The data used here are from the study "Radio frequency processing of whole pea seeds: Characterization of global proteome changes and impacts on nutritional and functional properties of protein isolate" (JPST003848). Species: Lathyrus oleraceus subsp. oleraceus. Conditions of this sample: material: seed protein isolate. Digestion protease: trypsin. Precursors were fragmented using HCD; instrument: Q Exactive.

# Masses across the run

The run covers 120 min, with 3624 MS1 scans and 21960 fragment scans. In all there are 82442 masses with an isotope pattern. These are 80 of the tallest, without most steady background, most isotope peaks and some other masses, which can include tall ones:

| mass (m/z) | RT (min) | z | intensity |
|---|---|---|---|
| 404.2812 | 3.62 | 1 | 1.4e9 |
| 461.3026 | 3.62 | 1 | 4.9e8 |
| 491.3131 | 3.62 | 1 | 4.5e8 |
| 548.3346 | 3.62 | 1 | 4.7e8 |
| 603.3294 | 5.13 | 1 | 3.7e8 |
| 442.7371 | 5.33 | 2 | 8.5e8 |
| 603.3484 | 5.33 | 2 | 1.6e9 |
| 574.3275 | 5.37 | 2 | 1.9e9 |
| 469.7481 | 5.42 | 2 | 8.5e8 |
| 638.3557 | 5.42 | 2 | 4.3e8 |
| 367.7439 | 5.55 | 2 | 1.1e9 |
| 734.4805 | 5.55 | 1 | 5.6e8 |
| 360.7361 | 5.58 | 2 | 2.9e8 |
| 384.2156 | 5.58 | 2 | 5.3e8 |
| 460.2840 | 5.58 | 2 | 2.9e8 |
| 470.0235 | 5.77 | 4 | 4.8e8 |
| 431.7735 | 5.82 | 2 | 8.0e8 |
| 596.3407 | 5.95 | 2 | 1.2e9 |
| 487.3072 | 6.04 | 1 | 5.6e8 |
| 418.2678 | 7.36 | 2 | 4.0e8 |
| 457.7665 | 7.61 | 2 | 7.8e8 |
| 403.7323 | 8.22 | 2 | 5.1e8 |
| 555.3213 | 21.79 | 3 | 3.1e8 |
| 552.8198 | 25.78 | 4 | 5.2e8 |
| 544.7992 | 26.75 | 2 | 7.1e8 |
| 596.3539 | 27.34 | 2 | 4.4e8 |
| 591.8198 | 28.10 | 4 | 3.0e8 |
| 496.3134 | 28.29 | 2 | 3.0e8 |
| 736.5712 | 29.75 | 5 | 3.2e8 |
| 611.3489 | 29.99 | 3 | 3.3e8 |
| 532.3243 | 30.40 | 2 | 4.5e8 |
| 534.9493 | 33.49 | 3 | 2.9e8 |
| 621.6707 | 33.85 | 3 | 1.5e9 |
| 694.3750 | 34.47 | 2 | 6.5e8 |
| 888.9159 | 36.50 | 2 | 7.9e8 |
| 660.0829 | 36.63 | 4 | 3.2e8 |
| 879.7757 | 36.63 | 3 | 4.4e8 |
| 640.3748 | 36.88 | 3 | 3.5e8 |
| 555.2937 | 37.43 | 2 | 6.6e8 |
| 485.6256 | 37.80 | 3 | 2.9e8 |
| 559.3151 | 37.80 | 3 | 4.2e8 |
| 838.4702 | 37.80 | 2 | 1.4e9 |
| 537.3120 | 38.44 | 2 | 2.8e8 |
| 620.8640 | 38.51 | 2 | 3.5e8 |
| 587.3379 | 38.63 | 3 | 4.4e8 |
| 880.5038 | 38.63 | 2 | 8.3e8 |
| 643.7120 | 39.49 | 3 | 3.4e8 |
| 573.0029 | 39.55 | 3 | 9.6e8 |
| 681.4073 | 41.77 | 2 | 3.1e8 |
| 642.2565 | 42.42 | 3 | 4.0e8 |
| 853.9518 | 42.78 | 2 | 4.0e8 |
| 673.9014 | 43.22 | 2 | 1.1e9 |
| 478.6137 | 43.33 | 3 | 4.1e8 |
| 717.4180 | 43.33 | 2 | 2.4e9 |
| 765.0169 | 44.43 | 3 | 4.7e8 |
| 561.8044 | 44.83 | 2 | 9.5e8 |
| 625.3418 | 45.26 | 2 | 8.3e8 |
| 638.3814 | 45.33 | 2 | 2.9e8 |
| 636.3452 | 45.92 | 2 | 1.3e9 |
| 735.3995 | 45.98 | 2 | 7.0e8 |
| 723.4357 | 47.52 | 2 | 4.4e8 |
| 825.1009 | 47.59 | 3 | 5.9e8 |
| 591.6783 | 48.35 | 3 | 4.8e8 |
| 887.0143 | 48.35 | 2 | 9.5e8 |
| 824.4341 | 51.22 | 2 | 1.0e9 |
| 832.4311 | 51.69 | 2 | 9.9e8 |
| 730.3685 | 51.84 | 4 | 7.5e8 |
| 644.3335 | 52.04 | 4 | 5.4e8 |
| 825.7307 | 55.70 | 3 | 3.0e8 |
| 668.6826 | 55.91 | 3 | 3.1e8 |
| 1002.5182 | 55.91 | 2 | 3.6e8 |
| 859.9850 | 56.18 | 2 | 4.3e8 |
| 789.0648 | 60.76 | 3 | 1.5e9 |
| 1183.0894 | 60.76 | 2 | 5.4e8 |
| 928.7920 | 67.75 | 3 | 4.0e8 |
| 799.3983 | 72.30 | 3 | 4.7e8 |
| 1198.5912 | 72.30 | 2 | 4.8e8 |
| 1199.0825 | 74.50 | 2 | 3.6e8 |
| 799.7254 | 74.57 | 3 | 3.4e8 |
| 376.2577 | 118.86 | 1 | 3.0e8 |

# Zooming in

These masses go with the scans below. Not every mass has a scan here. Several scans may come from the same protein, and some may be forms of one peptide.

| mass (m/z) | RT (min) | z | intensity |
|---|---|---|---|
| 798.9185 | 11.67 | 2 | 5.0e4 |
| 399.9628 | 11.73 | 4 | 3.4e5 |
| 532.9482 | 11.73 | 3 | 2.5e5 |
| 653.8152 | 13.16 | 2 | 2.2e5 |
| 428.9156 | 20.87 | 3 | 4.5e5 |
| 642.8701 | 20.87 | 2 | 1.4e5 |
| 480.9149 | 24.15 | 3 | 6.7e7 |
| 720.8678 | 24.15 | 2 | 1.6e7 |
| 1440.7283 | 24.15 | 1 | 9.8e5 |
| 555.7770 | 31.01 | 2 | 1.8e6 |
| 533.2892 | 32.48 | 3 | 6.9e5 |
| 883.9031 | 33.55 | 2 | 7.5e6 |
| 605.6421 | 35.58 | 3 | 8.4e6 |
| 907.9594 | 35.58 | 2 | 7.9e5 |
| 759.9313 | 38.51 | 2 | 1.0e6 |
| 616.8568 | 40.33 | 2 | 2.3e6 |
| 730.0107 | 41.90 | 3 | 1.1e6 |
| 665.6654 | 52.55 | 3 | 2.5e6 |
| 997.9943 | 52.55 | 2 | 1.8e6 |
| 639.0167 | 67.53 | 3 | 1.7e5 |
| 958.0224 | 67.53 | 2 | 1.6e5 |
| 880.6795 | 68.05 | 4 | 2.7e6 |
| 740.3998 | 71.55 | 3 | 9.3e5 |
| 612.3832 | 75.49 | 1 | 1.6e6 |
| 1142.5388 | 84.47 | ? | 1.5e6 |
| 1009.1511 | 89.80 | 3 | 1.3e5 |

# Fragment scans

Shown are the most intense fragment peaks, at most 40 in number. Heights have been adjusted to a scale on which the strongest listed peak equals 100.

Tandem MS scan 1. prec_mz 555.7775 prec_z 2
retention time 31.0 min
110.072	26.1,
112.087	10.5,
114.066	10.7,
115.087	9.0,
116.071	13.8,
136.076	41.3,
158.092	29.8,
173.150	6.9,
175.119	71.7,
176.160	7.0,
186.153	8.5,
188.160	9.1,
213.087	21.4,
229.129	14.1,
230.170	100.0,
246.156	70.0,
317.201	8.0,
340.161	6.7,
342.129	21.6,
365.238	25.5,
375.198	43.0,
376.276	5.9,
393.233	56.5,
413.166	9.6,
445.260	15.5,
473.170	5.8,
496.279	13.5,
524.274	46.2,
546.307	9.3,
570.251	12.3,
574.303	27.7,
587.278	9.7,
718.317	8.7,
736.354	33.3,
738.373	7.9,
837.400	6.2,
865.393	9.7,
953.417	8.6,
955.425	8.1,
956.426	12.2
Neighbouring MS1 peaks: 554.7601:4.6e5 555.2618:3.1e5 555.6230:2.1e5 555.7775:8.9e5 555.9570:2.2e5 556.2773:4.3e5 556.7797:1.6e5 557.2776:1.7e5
Ranked matches:
- [TMT6plex]-YMPDEAR (0.99)
From: Eukaryotic translation initiation factor 4C (KIW84_045381, A0A9D4XNP3)
Annotated peaks: 112.087 -> Imm-R-17; 136.076 -> Imm-Y; 158.092 -> y1-17; 175.119 -> y1; 213.087 -> int. PD; 229.129 -> y2-17; 230.170 -> cleaved tag; 246.156 -> y2; 342.129 -> int. PDE; 365.238 -> a1; 375.198 -> y3; 393.233 -> b1; 413.166 -> int. PDEA; 473.170 -> int. MPDE; 496.279 -> a2; 524.274 -> b2; 570.251 -> y5-17; 587.278 -> y5; 718.317 -> y6; 736.354 -> b4; 837.400 -> a5; 865.393 -> b5

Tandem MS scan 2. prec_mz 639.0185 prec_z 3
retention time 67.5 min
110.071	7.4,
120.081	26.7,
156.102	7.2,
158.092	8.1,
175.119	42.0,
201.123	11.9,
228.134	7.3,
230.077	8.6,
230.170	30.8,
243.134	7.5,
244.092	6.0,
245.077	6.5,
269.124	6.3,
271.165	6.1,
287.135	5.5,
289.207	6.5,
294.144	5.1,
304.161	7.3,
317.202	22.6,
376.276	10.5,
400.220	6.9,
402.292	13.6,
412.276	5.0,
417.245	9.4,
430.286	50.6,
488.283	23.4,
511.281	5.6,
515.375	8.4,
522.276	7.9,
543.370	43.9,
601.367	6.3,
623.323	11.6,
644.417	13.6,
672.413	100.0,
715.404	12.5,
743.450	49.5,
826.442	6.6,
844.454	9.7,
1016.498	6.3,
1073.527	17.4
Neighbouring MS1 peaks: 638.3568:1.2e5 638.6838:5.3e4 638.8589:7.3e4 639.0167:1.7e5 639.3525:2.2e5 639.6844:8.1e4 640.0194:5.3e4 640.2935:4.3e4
Ranked matches:
- [TMT6plex]-SILEAVGGDENLALER (0.99)
From: E2 ubiquitin-conjugating enzyme (KIW84_051758, A0A9D5AB34)
Annotated peaks: 158.092 -> y1-17; 175.119 -> y1; 228.134 -> int. NL; 230.077 -> int. GGD; 230.170 -> cleaved tag; 243.134 -> int. LE; 244.092 -> int. EN; 245.077 -> int. DE; 287.135 -> y2-17; 289.207 -> a1; 304.161 -> y2; 317.202 -> b1; 400.220 -> y3-17; 402.292 -> a2; 412.276 -> b2-18; 417.245 -> y3; 430.286 -> b2; 488.283 -> y4; 515.375 -> a3; 543.370 -> b3; 601.367 -> y5; 644.417 -> a4; 672.413 -> b4; 715.404 -> y6; 743.450 -> b5; 826.442 -> y7-18; 844.454 -> y7; 1016.498 -> y9; 1073.527 -> y10

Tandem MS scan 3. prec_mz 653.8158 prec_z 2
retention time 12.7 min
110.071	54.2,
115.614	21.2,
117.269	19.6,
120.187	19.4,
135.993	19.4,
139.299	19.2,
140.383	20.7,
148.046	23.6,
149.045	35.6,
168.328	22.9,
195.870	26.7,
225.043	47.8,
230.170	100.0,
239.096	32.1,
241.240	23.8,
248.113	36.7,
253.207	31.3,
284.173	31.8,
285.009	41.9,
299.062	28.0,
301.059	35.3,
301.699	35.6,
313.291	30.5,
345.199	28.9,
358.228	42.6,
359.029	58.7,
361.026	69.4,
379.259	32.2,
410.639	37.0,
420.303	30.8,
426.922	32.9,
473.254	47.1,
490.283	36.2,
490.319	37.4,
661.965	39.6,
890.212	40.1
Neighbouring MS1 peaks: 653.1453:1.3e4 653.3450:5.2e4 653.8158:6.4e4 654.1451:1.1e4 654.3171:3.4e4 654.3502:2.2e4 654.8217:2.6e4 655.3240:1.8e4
Ranked matches: no reliable match

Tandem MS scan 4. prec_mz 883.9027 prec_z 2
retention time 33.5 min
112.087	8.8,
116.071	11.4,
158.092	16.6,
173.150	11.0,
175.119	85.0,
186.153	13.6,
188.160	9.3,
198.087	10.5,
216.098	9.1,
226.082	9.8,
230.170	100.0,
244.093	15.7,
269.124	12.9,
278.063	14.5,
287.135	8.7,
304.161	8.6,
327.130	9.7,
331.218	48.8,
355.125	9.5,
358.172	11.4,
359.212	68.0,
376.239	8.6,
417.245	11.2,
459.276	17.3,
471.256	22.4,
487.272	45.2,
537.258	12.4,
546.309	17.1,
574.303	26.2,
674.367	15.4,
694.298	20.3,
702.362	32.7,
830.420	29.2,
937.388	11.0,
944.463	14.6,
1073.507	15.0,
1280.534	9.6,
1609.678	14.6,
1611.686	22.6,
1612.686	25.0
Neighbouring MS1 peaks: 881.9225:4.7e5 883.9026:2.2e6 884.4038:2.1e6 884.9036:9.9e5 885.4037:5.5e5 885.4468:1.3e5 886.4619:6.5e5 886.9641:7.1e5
Ranked matches:
- [+229.1629]-EQSQQNEC[+45.9877]QLER (0.40)
Annotated peaks: 112.087 -> Imm-R-17; 158.092 -> y1-17; 175.119 -> y1; 198.087 -> int. QS-18; 216.098 -> int. QS; 226.082 -> int. NE-18; 230.170 -> cleaved tag; 244.093 -> int. NE; 278.063 -> int. C[+45.9877]Q; 287.135 -> y2-17; 304.161 -> y2; 331.218 -> a1; 359.212 -> b1; 417.245 -> y3; 459.276 -> a2; 487.272 -> b2; 546.309 -> a3; 574.303 -> b3; 674.367 -> a4; 694.298 -> y5; 702.362 -> b4; 830.420 -> b5; 937.388 -> y7; 944.463 -> b6; 1073.507 -> b7; 1280.534 -> y10

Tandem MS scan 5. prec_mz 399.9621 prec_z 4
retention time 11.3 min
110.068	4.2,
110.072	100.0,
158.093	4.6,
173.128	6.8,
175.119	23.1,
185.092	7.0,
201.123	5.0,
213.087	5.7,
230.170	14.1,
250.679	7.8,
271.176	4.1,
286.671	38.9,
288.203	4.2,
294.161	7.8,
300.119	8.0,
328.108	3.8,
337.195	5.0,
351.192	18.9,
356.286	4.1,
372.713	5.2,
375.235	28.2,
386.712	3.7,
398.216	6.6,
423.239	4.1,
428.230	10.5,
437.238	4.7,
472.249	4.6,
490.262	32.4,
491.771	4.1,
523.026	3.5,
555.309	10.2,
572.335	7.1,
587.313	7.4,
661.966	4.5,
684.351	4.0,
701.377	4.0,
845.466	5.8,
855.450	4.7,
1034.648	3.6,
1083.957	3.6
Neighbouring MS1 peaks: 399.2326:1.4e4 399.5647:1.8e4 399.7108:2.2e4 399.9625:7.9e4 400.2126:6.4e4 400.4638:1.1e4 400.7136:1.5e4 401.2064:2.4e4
Ranked matches:
- [TMT6plex]-RADEATHPDSLR (0.99)
From: Probable aquaporin TIP-type (KIW84_013311, A0A9D5GXV7)
Annotated peaks: 110.072 -> Imm-H; 158.093 -> y1-17; 173.128 -> int. SL-28; 175.119 -> y1; 185.092 -> int. PD-28; 201.123 -> int. SL; 213.087 -> int. PD; 230.170 -> cleaved tag; 271.176 -> y2-17; 286.671 -> b3(2+); 288.203 -> y2; 294.161 -> y5(2+); 300.119 -> int. PDS; 351.192 -> b4(2+); 375.235 -> y3; 386.712 -> b5(2+); 428.230 -> b6-18(2+); 437.238 -> b6(2+); 472.249 -> y4-18; 490.262 -> y4; 555.309 -> b3-17; 572.335 -> b3; 587.313 -> y5; 684.351 -> b4-17; 701.377 -> b4; 855.450 -> b6-18

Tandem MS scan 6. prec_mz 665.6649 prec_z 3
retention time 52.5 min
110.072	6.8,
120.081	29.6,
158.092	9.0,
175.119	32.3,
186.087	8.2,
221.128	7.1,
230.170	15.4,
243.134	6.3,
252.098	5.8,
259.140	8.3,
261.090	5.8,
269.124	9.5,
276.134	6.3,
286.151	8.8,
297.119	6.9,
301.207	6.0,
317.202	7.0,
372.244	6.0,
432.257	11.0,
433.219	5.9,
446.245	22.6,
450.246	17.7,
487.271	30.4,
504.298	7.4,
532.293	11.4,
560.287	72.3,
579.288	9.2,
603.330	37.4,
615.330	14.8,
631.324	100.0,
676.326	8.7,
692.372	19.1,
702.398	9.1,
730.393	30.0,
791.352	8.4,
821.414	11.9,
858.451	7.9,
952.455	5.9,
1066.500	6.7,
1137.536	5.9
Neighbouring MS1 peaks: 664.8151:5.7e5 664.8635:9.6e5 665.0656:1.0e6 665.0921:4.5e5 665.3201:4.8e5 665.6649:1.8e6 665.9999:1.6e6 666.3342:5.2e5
Ranked matches:
- [TMT6plex]-SENAVQANMELEFQR (0.99)
From: Aconitate hydratase (KIW84_024425, A0A9D4YK54)
Annotated peaks: 120.081 -> Imm-F; 158.092 -> y1-17; 175.119 -> y1; 186.087 -> int. NA; 230.170 -> cleaved tag; 243.134 -> int. EL; 261.090 -> int. ME; 276.134 -> int. FQ; 286.151 -> y2-17; 317.202 -> b1; 433.219 -> y3-17; 446.245 -> b2; 450.246 -> y3; 532.293 -> a3; 560.287 -> b3; 579.288 -> y4; 603.330 -> a4; 631.324 -> b4; 692.372 -> y5; 702.398 -> a5; 730.393 -> b5; 821.414 -> y6; 858.451 -> b6; 952.455 -> y7; 1066.500 -> y8; 1137.536 -> y9

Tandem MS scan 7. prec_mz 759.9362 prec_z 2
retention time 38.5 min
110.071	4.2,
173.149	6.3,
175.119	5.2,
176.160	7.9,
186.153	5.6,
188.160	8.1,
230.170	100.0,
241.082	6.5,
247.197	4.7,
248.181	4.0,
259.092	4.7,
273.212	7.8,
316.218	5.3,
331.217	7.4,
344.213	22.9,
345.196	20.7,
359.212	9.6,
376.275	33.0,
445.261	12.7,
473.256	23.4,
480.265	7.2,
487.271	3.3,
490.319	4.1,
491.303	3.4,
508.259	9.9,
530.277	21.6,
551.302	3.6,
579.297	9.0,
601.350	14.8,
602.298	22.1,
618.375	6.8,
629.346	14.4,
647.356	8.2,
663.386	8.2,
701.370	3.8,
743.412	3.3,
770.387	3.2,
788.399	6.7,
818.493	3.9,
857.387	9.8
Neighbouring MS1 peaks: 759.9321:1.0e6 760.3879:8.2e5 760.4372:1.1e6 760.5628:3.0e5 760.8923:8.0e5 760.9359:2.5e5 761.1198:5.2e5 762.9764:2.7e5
Ranked matches:
- [TMT6plex]-EQDVSLGANK[TMT6plex] (0.90)
From: Probable aquaporin PIP-type 7a (TRG-31, P25794)
Annotated peaks: 230.170 -> cleaved tag; 331.217 -> a1; 359.212 -> b1; 376.275 -> y1; 487.271 -> b2; 490.319 -> y2; 601.350 -> y4-17; 602.298 -> b3; 618.375 -> y4; 701.370 -> b4; 770.387 -> b5-18; 788.399 -> b5; 818.493 -> y6

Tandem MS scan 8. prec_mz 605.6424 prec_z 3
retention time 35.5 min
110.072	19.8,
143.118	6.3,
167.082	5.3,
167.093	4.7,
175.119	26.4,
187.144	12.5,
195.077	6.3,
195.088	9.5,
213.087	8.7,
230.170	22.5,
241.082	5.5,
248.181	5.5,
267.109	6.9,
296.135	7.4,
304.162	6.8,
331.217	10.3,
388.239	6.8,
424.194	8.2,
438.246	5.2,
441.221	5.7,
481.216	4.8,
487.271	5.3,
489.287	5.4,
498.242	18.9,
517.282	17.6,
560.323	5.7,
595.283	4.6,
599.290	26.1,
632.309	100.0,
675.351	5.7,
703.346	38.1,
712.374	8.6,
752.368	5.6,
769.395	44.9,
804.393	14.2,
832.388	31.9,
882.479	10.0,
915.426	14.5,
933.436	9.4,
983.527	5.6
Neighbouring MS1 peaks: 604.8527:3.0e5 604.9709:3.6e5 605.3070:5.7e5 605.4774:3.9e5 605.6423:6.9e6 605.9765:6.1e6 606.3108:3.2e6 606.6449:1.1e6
Ranked matches:
- [TMT6plex]-TGEDAETLGLTGHER (0.99)
From: Aconitate hydratase (KIW84_024425, A0A9D4YK54)
Annotated peaks: 110.072 -> Imm-H; 167.093 -> int. GH-28; 175.119 -> y1; 195.088 -> int. GH; 230.170 -> cleaved tag; 267.109 -> int. HE; 296.135 -> int. TGH; 304.162 -> y2; 331.217 -> b1; 388.239 -> b2; 424.194 -> y3-17; 441.221 -> y3; 481.216 -> y4-17; 489.287 -> a3; 498.242 -> y4; 517.282 -> b3; 599.290 -> y5; 632.309 -> b4; 675.351 -> a5; 703.346 -> b5; 712.374 -> y6; 752.368 -> y7-17; 769.395 -> y7; 804.393 -> a6; 832.388 -> b6; 882.479 -> y8; 915.426 -> b7-18; 933.436 -> b7; 983.527 -> y9

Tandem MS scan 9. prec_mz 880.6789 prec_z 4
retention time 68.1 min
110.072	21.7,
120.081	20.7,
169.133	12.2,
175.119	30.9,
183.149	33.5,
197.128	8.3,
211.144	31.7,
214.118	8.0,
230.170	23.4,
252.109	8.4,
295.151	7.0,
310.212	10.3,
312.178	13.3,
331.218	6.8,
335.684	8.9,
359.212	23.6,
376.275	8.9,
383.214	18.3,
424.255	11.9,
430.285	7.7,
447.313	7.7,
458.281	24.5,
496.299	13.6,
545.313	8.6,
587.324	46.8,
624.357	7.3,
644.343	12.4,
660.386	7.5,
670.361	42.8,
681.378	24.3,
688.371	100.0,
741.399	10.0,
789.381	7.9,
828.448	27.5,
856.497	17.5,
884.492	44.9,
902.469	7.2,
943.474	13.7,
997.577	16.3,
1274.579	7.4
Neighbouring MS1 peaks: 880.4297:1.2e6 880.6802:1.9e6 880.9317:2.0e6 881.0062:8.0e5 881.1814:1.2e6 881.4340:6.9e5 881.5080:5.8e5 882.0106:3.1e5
Ranked matches:
- [TMT6plex]-EVETPVLPLVNVNHEDDDSEDDFGQLAHR with an M+1 precursor (0.95)
From: Uncharacterized protein (KIW84_052546, A0A9D4WMY0)
Annotated peaks: 110.072 -> Imm-H; 120.081 -> Imm-F; 169.133 -> int. PV-28; 175.119 -> y1; 183.149 -> int. LP-28; 197.128 -> int. PV; 211.144 -> int. LP; 214.118 -> int. VN; 230.170 -> cleaved tag; 252.109 -> int. NH; 295.151 -> y2-17; 310.212 -> int. PVL; 312.178 -> y2; 331.218 -> a1; 359.212 -> b1; 383.214 -> y3; 424.255 -> int. PLVN; 430.285 -> a2; 458.281 -> b2; 496.299 -> y4; 587.324 -> b3; 624.357 -> y5; 670.361 -> b4-18; 681.378 -> y6; 688.371 -> b4; 828.448 -> y7; 856.497 -> a6; 884.492 -> b6; 943.474 -> y8; 997.577 -> b7; 1274.579 -> y11

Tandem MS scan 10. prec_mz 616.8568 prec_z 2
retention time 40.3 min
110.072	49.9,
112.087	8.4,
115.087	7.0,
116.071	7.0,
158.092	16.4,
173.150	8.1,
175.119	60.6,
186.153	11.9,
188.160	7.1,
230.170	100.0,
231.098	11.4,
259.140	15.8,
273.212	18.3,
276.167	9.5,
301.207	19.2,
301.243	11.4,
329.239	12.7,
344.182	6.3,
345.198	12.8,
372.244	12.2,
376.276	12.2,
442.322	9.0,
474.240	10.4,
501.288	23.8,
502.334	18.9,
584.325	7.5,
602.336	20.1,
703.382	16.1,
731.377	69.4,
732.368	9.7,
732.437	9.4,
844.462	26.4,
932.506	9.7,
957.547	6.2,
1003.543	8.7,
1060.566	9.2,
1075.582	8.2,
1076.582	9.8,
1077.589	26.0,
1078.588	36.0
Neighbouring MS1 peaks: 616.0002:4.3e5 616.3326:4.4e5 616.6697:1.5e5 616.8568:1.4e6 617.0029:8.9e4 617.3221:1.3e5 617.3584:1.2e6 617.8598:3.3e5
Ranked matches:
- [TMT6plex]-AAETELLTR (0.99)
From: NAD(P)-binding domain-containing protein (KIW84_051155, A0A9D5ADC7)
Annotated peaks: 112.087 -> Imm-R-17; 158.092 -> y1-17; 175.119 -> y1; 230.170 -> cleaved tag; 231.098 -> int. ET; 259.140 -> y2-17; 273.212 -> a1; 276.167 -> y2; 301.207 -> b1; 344.182 -> int. TEL; 372.244 -> b2; 501.288 -> b3; 502.334 -> y4; 584.325 -> b4-18; 602.336 -> b4; 703.382 -> a5; 731.377 -> b5; 844.462 -> b6; 932.506 -> y8; 957.547 -> b7

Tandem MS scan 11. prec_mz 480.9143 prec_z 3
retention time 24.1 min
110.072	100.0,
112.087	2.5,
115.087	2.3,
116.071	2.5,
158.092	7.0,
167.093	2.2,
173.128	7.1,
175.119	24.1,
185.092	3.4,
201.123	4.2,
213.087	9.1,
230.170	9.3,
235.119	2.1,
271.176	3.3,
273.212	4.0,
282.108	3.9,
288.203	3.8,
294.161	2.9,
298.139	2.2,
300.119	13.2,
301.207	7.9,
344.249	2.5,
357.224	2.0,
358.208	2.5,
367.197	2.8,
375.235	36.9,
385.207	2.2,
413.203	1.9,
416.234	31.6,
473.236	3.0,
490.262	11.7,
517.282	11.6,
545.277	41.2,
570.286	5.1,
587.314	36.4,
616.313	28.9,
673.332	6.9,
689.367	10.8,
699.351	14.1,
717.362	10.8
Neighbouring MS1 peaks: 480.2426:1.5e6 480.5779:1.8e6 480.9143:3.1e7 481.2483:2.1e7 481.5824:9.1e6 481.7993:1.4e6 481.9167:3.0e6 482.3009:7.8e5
Relative to scan 5, the neutral mass is about 156.10 Da lighter. Shared peaks include scan 5's y1, y2, y3, y4, y5 and y5(2+). Moved by the same mass: that scan's b3 to 416.234 (b2 here), b4 to 545.277 (b3 here).
Ranked matches:
- [TMT6plex]-ADEATHPDSLR (0.99)
From: Probable aquaporin TIP-type (KIW84_013311, A0A9D5GXV7)
Annotated peaks: 110.072 -> Imm-H; 112.087 -> Imm-R-17; 158.092 -> y1-17; 173.128 -> int. SL-28; 175.119 -> y1; 185.092 -> int. PD-28; 201.123 -> int. SL; 213.087 -> int. PD; 230.170 -> cleaved tag; 235.119 -> int. HP; 271.176 -> y2-17; 273.212 -> a1; 282.108 -> int. PDS-18; 288.203 -> y2; 294.161 -> y5(2+); 300.119 -> int. PDS; 301.207 -> b1; 357.224 -> y3-18; 358.208 -> y3-17; 375.235 -> y3; 413.203 -> int. PDSL; 416.234 -> b2; 473.236 -> y4-17; 490.262 -> y4; 517.282 -> a3; 545.277 -> b3; 570.286 -> y5-17; 587.314 -> y5; 616.313 -> b4; 689.367 -> a5; 699.351 -> b5-18; 717.362 -> b5

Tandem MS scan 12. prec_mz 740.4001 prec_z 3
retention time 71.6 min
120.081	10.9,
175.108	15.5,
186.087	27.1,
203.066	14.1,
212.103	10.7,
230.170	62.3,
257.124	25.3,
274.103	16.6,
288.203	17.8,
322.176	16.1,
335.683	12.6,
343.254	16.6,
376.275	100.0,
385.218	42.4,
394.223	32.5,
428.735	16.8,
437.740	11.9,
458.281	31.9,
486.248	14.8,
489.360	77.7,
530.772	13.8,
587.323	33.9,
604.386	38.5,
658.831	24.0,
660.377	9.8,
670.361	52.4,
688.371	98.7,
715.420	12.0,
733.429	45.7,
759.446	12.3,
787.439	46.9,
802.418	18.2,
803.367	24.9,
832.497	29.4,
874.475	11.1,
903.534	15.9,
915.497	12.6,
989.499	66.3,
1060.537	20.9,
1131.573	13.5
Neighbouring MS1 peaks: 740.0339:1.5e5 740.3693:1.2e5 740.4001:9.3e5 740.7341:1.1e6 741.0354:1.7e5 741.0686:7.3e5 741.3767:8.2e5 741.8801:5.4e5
Ranked matches:
- [TMT6plex]-IDETVSDAANAAVEDIK[TMT6plex] (0.99)
From: glycerophosphodiester phosphodiesterase (KIW84_020282, A0A9D5B2C6)
Annotated peaks: 186.087 -> int. AN; 203.066 -> int. SD; 230.170 -> cleaved tag; 257.124 -> int. AAN; 274.103 -> int. SDA; 343.254 -> b1; 376.275 -> y1; 458.281 -> b2; 489.360 -> y2; 587.323 -> b3; 604.386 -> y3; 660.377 -> a4; 670.361 -> b4-18; 688.371 -> b4; 715.420 -> y4-18; 733.429 -> y4; 759.446 -> a5; 787.439 -> b5; 832.497 -> y5; 874.475 -> b6; 903.534 -> y6; 989.499 -> b7; 1060.537 -> b8; 1131.573 -> b9

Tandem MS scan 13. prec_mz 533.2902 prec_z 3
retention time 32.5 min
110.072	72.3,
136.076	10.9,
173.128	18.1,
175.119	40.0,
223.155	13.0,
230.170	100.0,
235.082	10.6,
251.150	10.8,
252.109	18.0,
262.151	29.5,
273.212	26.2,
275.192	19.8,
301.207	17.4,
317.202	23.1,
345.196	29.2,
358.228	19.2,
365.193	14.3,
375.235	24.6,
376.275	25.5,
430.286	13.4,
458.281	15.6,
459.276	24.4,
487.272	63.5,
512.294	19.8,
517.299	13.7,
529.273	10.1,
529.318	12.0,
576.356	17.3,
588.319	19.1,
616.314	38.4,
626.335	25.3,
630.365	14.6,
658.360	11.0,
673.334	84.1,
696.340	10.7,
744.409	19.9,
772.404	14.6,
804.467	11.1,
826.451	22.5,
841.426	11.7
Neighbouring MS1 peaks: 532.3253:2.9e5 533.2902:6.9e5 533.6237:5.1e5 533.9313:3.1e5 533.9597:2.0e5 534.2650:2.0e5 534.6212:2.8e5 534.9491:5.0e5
Ranked matches:
- [TMT6plex]-AGEEGVSLNHISR (0.99)
From: VOC domain-containing protein (KIW84_046429, A0A9D4XQY0)
Annotated peaks: 110.072 -> Imm-H; 175.119 -> y1; 223.155 -> int. HI-28; 230.170 -> cleaved tag; 251.150 -> int. HI; 252.109 -> int. NH; 262.151 -> y2; 273.212 -> a1; 301.207 -> b1; 358.228 -> b2; 365.193 -> int. LNH; 375.235 -> y3; 459.276 -> a3; 487.272 -> b3; 512.294 -> y4; 588.319 -> a4; 616.314 -> b4; 626.335 -> y5; 673.334 -> b5; 744.409 -> a6; 772.404 -> b6; 826.451 -> y7; 841.426 -> b7-18

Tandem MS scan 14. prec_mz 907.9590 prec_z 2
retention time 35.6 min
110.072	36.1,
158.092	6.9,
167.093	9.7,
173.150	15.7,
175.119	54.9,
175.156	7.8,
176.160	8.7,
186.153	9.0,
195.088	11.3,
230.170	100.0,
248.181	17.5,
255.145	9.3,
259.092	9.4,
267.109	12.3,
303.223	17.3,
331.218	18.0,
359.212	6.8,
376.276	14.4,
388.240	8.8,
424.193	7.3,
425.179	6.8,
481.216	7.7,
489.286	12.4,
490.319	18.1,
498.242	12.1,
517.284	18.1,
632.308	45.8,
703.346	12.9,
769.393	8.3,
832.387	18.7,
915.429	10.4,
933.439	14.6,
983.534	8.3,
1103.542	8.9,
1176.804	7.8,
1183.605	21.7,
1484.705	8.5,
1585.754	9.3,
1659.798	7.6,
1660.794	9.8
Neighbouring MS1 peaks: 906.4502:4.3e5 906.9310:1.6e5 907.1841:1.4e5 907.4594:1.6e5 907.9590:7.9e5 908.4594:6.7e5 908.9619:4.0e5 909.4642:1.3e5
The same neutral mass as scan 8, in a different charge state and at about the same time. Recurring here: scan 8's b4, b5, b6, b7, y1, y4, y7 and y9.
Ranked matches:
- [TMT6plex]-TGEDAETLGLTGHER (0.99)
From: Aconitate hydratase (KIW84_024425, A0A9D4YK54)
Annotated peaks: 110.072 -> Imm-H; 158.092 -> y1-17; 167.093 -> int. GH-28; 175.119 -> y1; 195.088 -> int. GH; 230.170 -> cleaved tag; 267.109 -> int. HE; 303.223 -> a1; 331.218 -> b1; 388.240 -> b2; 424.193 -> y3-17; 425.179 -> int. TGHE; 481.216 -> y4-17; 489.286 -> a3; 498.242 -> y4; 517.284 -> b3; 632.308 -> b4; 703.346 -> b5; 769.393 -> y7; 832.387 -> b6; 915.429 -> b7-18; 933.439 -> b7; 983.534 -> y9; 1103.542 -> b9; 1183.605 -> y11; 1484.705 -> y14

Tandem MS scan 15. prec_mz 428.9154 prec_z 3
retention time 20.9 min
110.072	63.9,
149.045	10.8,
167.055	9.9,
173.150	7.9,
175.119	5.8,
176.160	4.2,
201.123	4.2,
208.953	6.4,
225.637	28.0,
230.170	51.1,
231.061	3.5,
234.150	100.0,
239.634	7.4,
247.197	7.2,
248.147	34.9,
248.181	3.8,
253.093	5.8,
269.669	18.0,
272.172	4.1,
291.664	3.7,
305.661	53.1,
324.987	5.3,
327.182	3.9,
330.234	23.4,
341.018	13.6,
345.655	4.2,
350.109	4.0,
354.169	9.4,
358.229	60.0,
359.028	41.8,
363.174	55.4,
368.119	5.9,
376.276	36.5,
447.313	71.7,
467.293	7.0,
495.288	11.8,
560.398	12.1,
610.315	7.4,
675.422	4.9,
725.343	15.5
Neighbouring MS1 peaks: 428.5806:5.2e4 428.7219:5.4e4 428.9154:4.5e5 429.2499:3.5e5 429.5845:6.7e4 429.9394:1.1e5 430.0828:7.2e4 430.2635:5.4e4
Ranked matches:
- [TMT6plex]-QHDDIAK[TMT6plex] (0.99)
From: Uncharacterized protein (KIW84_052546, A0A9D4WMY0)
Annotated peaks: 110.072 -> Imm-H; 230.170 -> cleaved tag; 231.061 -> int. DD; 239.634 -> b2-17(2+); 248.147 -> b2(2+); 253.093 -> int. HD; 305.661 -> b3(2+); 330.234 -> a1; 354.169 -> b4-18(2+); 358.229 -> b1; 363.174 -> b4(2+); 368.119 -> int. HDD; 376.276 -> y1; 447.313 -> y2; 467.293 -> a2; 495.288 -> b2; 560.398 -> y3; 610.315 -> b3; 675.422 -> y4; 725.343 -> b4

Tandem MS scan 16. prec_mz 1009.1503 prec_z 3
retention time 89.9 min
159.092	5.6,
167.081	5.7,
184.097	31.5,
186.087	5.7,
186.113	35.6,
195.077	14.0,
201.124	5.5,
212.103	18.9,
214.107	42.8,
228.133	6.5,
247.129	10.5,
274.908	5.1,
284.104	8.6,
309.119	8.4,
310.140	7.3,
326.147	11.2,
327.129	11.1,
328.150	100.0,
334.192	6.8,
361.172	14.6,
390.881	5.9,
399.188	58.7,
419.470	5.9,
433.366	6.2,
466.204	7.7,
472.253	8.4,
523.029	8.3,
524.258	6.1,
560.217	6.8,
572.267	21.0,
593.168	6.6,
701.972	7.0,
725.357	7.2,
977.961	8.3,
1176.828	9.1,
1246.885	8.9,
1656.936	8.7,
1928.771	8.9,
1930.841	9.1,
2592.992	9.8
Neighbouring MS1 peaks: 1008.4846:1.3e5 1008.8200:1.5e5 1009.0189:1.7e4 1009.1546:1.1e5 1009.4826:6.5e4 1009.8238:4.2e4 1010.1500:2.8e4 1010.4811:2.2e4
Ranked matches: no peptide assigned

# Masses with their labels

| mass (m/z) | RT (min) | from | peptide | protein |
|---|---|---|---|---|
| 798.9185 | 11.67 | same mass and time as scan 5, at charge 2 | [TMT6plex]-RADEATHPDSLR | Probable aquaporin TIP-type (A0A9D5GXV7) |
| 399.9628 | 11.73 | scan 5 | [TMT6plex]-RADEATHPDSLR | Probable aquaporin TIP-type (A0A9D5GXV7) |
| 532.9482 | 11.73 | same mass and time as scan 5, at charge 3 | [TMT6plex]-RADEATHPDSLR | Probable aquaporin TIP-type (A0A9D5GXV7) |
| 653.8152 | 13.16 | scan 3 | unknown | - |
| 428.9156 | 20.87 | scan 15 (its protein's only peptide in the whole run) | [TMT6plex]-QHDDIAK[TMT6plex] | Uncharacterized protein (A0A9D4WMY0) (rests on one peptide) |
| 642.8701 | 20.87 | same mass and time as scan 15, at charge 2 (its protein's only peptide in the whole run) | [TMT6plex]-QHDDIAK[TMT6plex] | Uncharacterized protein (A0A9D4WMY0) (rests on one peptide) |
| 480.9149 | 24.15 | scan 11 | [TMT6plex]-ADEATHPDSLR | Probable aquaporin TIP-type (A0A9D5GXV7) |
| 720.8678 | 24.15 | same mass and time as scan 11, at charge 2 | [TMT6plex]-ADEATHPDSLR | Probable aquaporin TIP-type (A0A9D5GXV7) |
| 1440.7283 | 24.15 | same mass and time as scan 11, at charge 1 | [TMT6plex]-ADEATHPDSLR | Probable aquaporin TIP-type (A0A9D5GXV7) |
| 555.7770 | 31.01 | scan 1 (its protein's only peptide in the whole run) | [TMT6plex]-YMPDEAR | Eukaryotic translation initiation factor 4C (A0A9D4XNP3) (rests on one peptide) |
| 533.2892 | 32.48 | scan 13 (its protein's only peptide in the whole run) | [TMT6plex]-AGEEGVSLNHISR | VOC domain-containing protein (A0A9D4XQY0) (rests on one peptide) |
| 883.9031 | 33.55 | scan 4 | [+229.1629]-EQSQQNEC[+45.9877]QLER (only a guess) | - |
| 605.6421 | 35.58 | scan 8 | [TMT6plex]-TGEDAETLGLTGHER | Aconitate hydratase (A0A9D4YK54) |
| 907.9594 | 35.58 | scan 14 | [TMT6plex]-TGEDAETLGLTGHER | Aconitate hydratase (A0A9D4YK54) |
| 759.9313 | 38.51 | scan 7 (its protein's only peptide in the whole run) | [TMT6plex]-EQDVSLGANK[TMT6plex] | TRG-31 (rests on one peptide) |
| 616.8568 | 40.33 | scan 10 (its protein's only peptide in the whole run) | [TMT6plex]-AAETELLTR | NAD(P)-binding domain-containing protein (A0A9D5ADC7) (rests on one peptide) |
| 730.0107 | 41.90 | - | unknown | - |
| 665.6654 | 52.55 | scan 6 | [TMT6plex]-SENAVQANMELEFQR | Aconitate hydratase (A0A9D4YK54) |
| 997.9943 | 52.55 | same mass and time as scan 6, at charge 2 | [TMT6plex]-SENAVQANMELEFQR | Aconitate hydratase (A0A9D4YK54) |
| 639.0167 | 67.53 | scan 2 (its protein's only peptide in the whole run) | [TMT6plex]-SILEAVGGDENLALER | E2 ubiquitin-conjugating enzyme (A0A9D5AB34) (rests on one peptide) |
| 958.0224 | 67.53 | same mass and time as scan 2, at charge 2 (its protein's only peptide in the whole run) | [TMT6plex]-SILEAVGGDENLALER | E2 ubiquitin-conjugating enzyme (A0A9D5AB34) (rests on one peptide) |
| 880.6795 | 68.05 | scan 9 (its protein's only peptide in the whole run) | [TMT6plex]-EVETPVLPLVNVNHEDDDSEDDFGQLAHR with an M+1 precursor | Uncharacterized protein (A0A9D4WMY0) (rests on one peptide) |
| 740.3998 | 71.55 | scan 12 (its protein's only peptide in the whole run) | [TMT6plex]-IDETVSDAANAAVEDIK[TMT6plex] | glycerophosphodiester phosphodiesterase (A0A9D5B2C6) (rests on one peptide) |
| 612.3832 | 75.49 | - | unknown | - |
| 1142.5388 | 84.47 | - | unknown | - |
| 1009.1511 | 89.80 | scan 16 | unknown | - |

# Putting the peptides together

- Scans 5 and 11: 2 peptides of Probable aquaporin TIP-type (KIW84_013311, A0A9D5GXV7). These scans cover residues 10-21 of its 255 residues.
- Scans 6, 8 and 14: 2 peptides of Aconitate hydratase (KIW84_024425, A0A9D4YK54). These scans cover residues 140-154 and 826-840 of its 901 residues.
- Scans 9 and 15: 2 peptides of Uncharacterized protein (KIW84_052546, A0A9D4WMY0). These scans cover residues 260-266 and 275-303 of its 508 residues.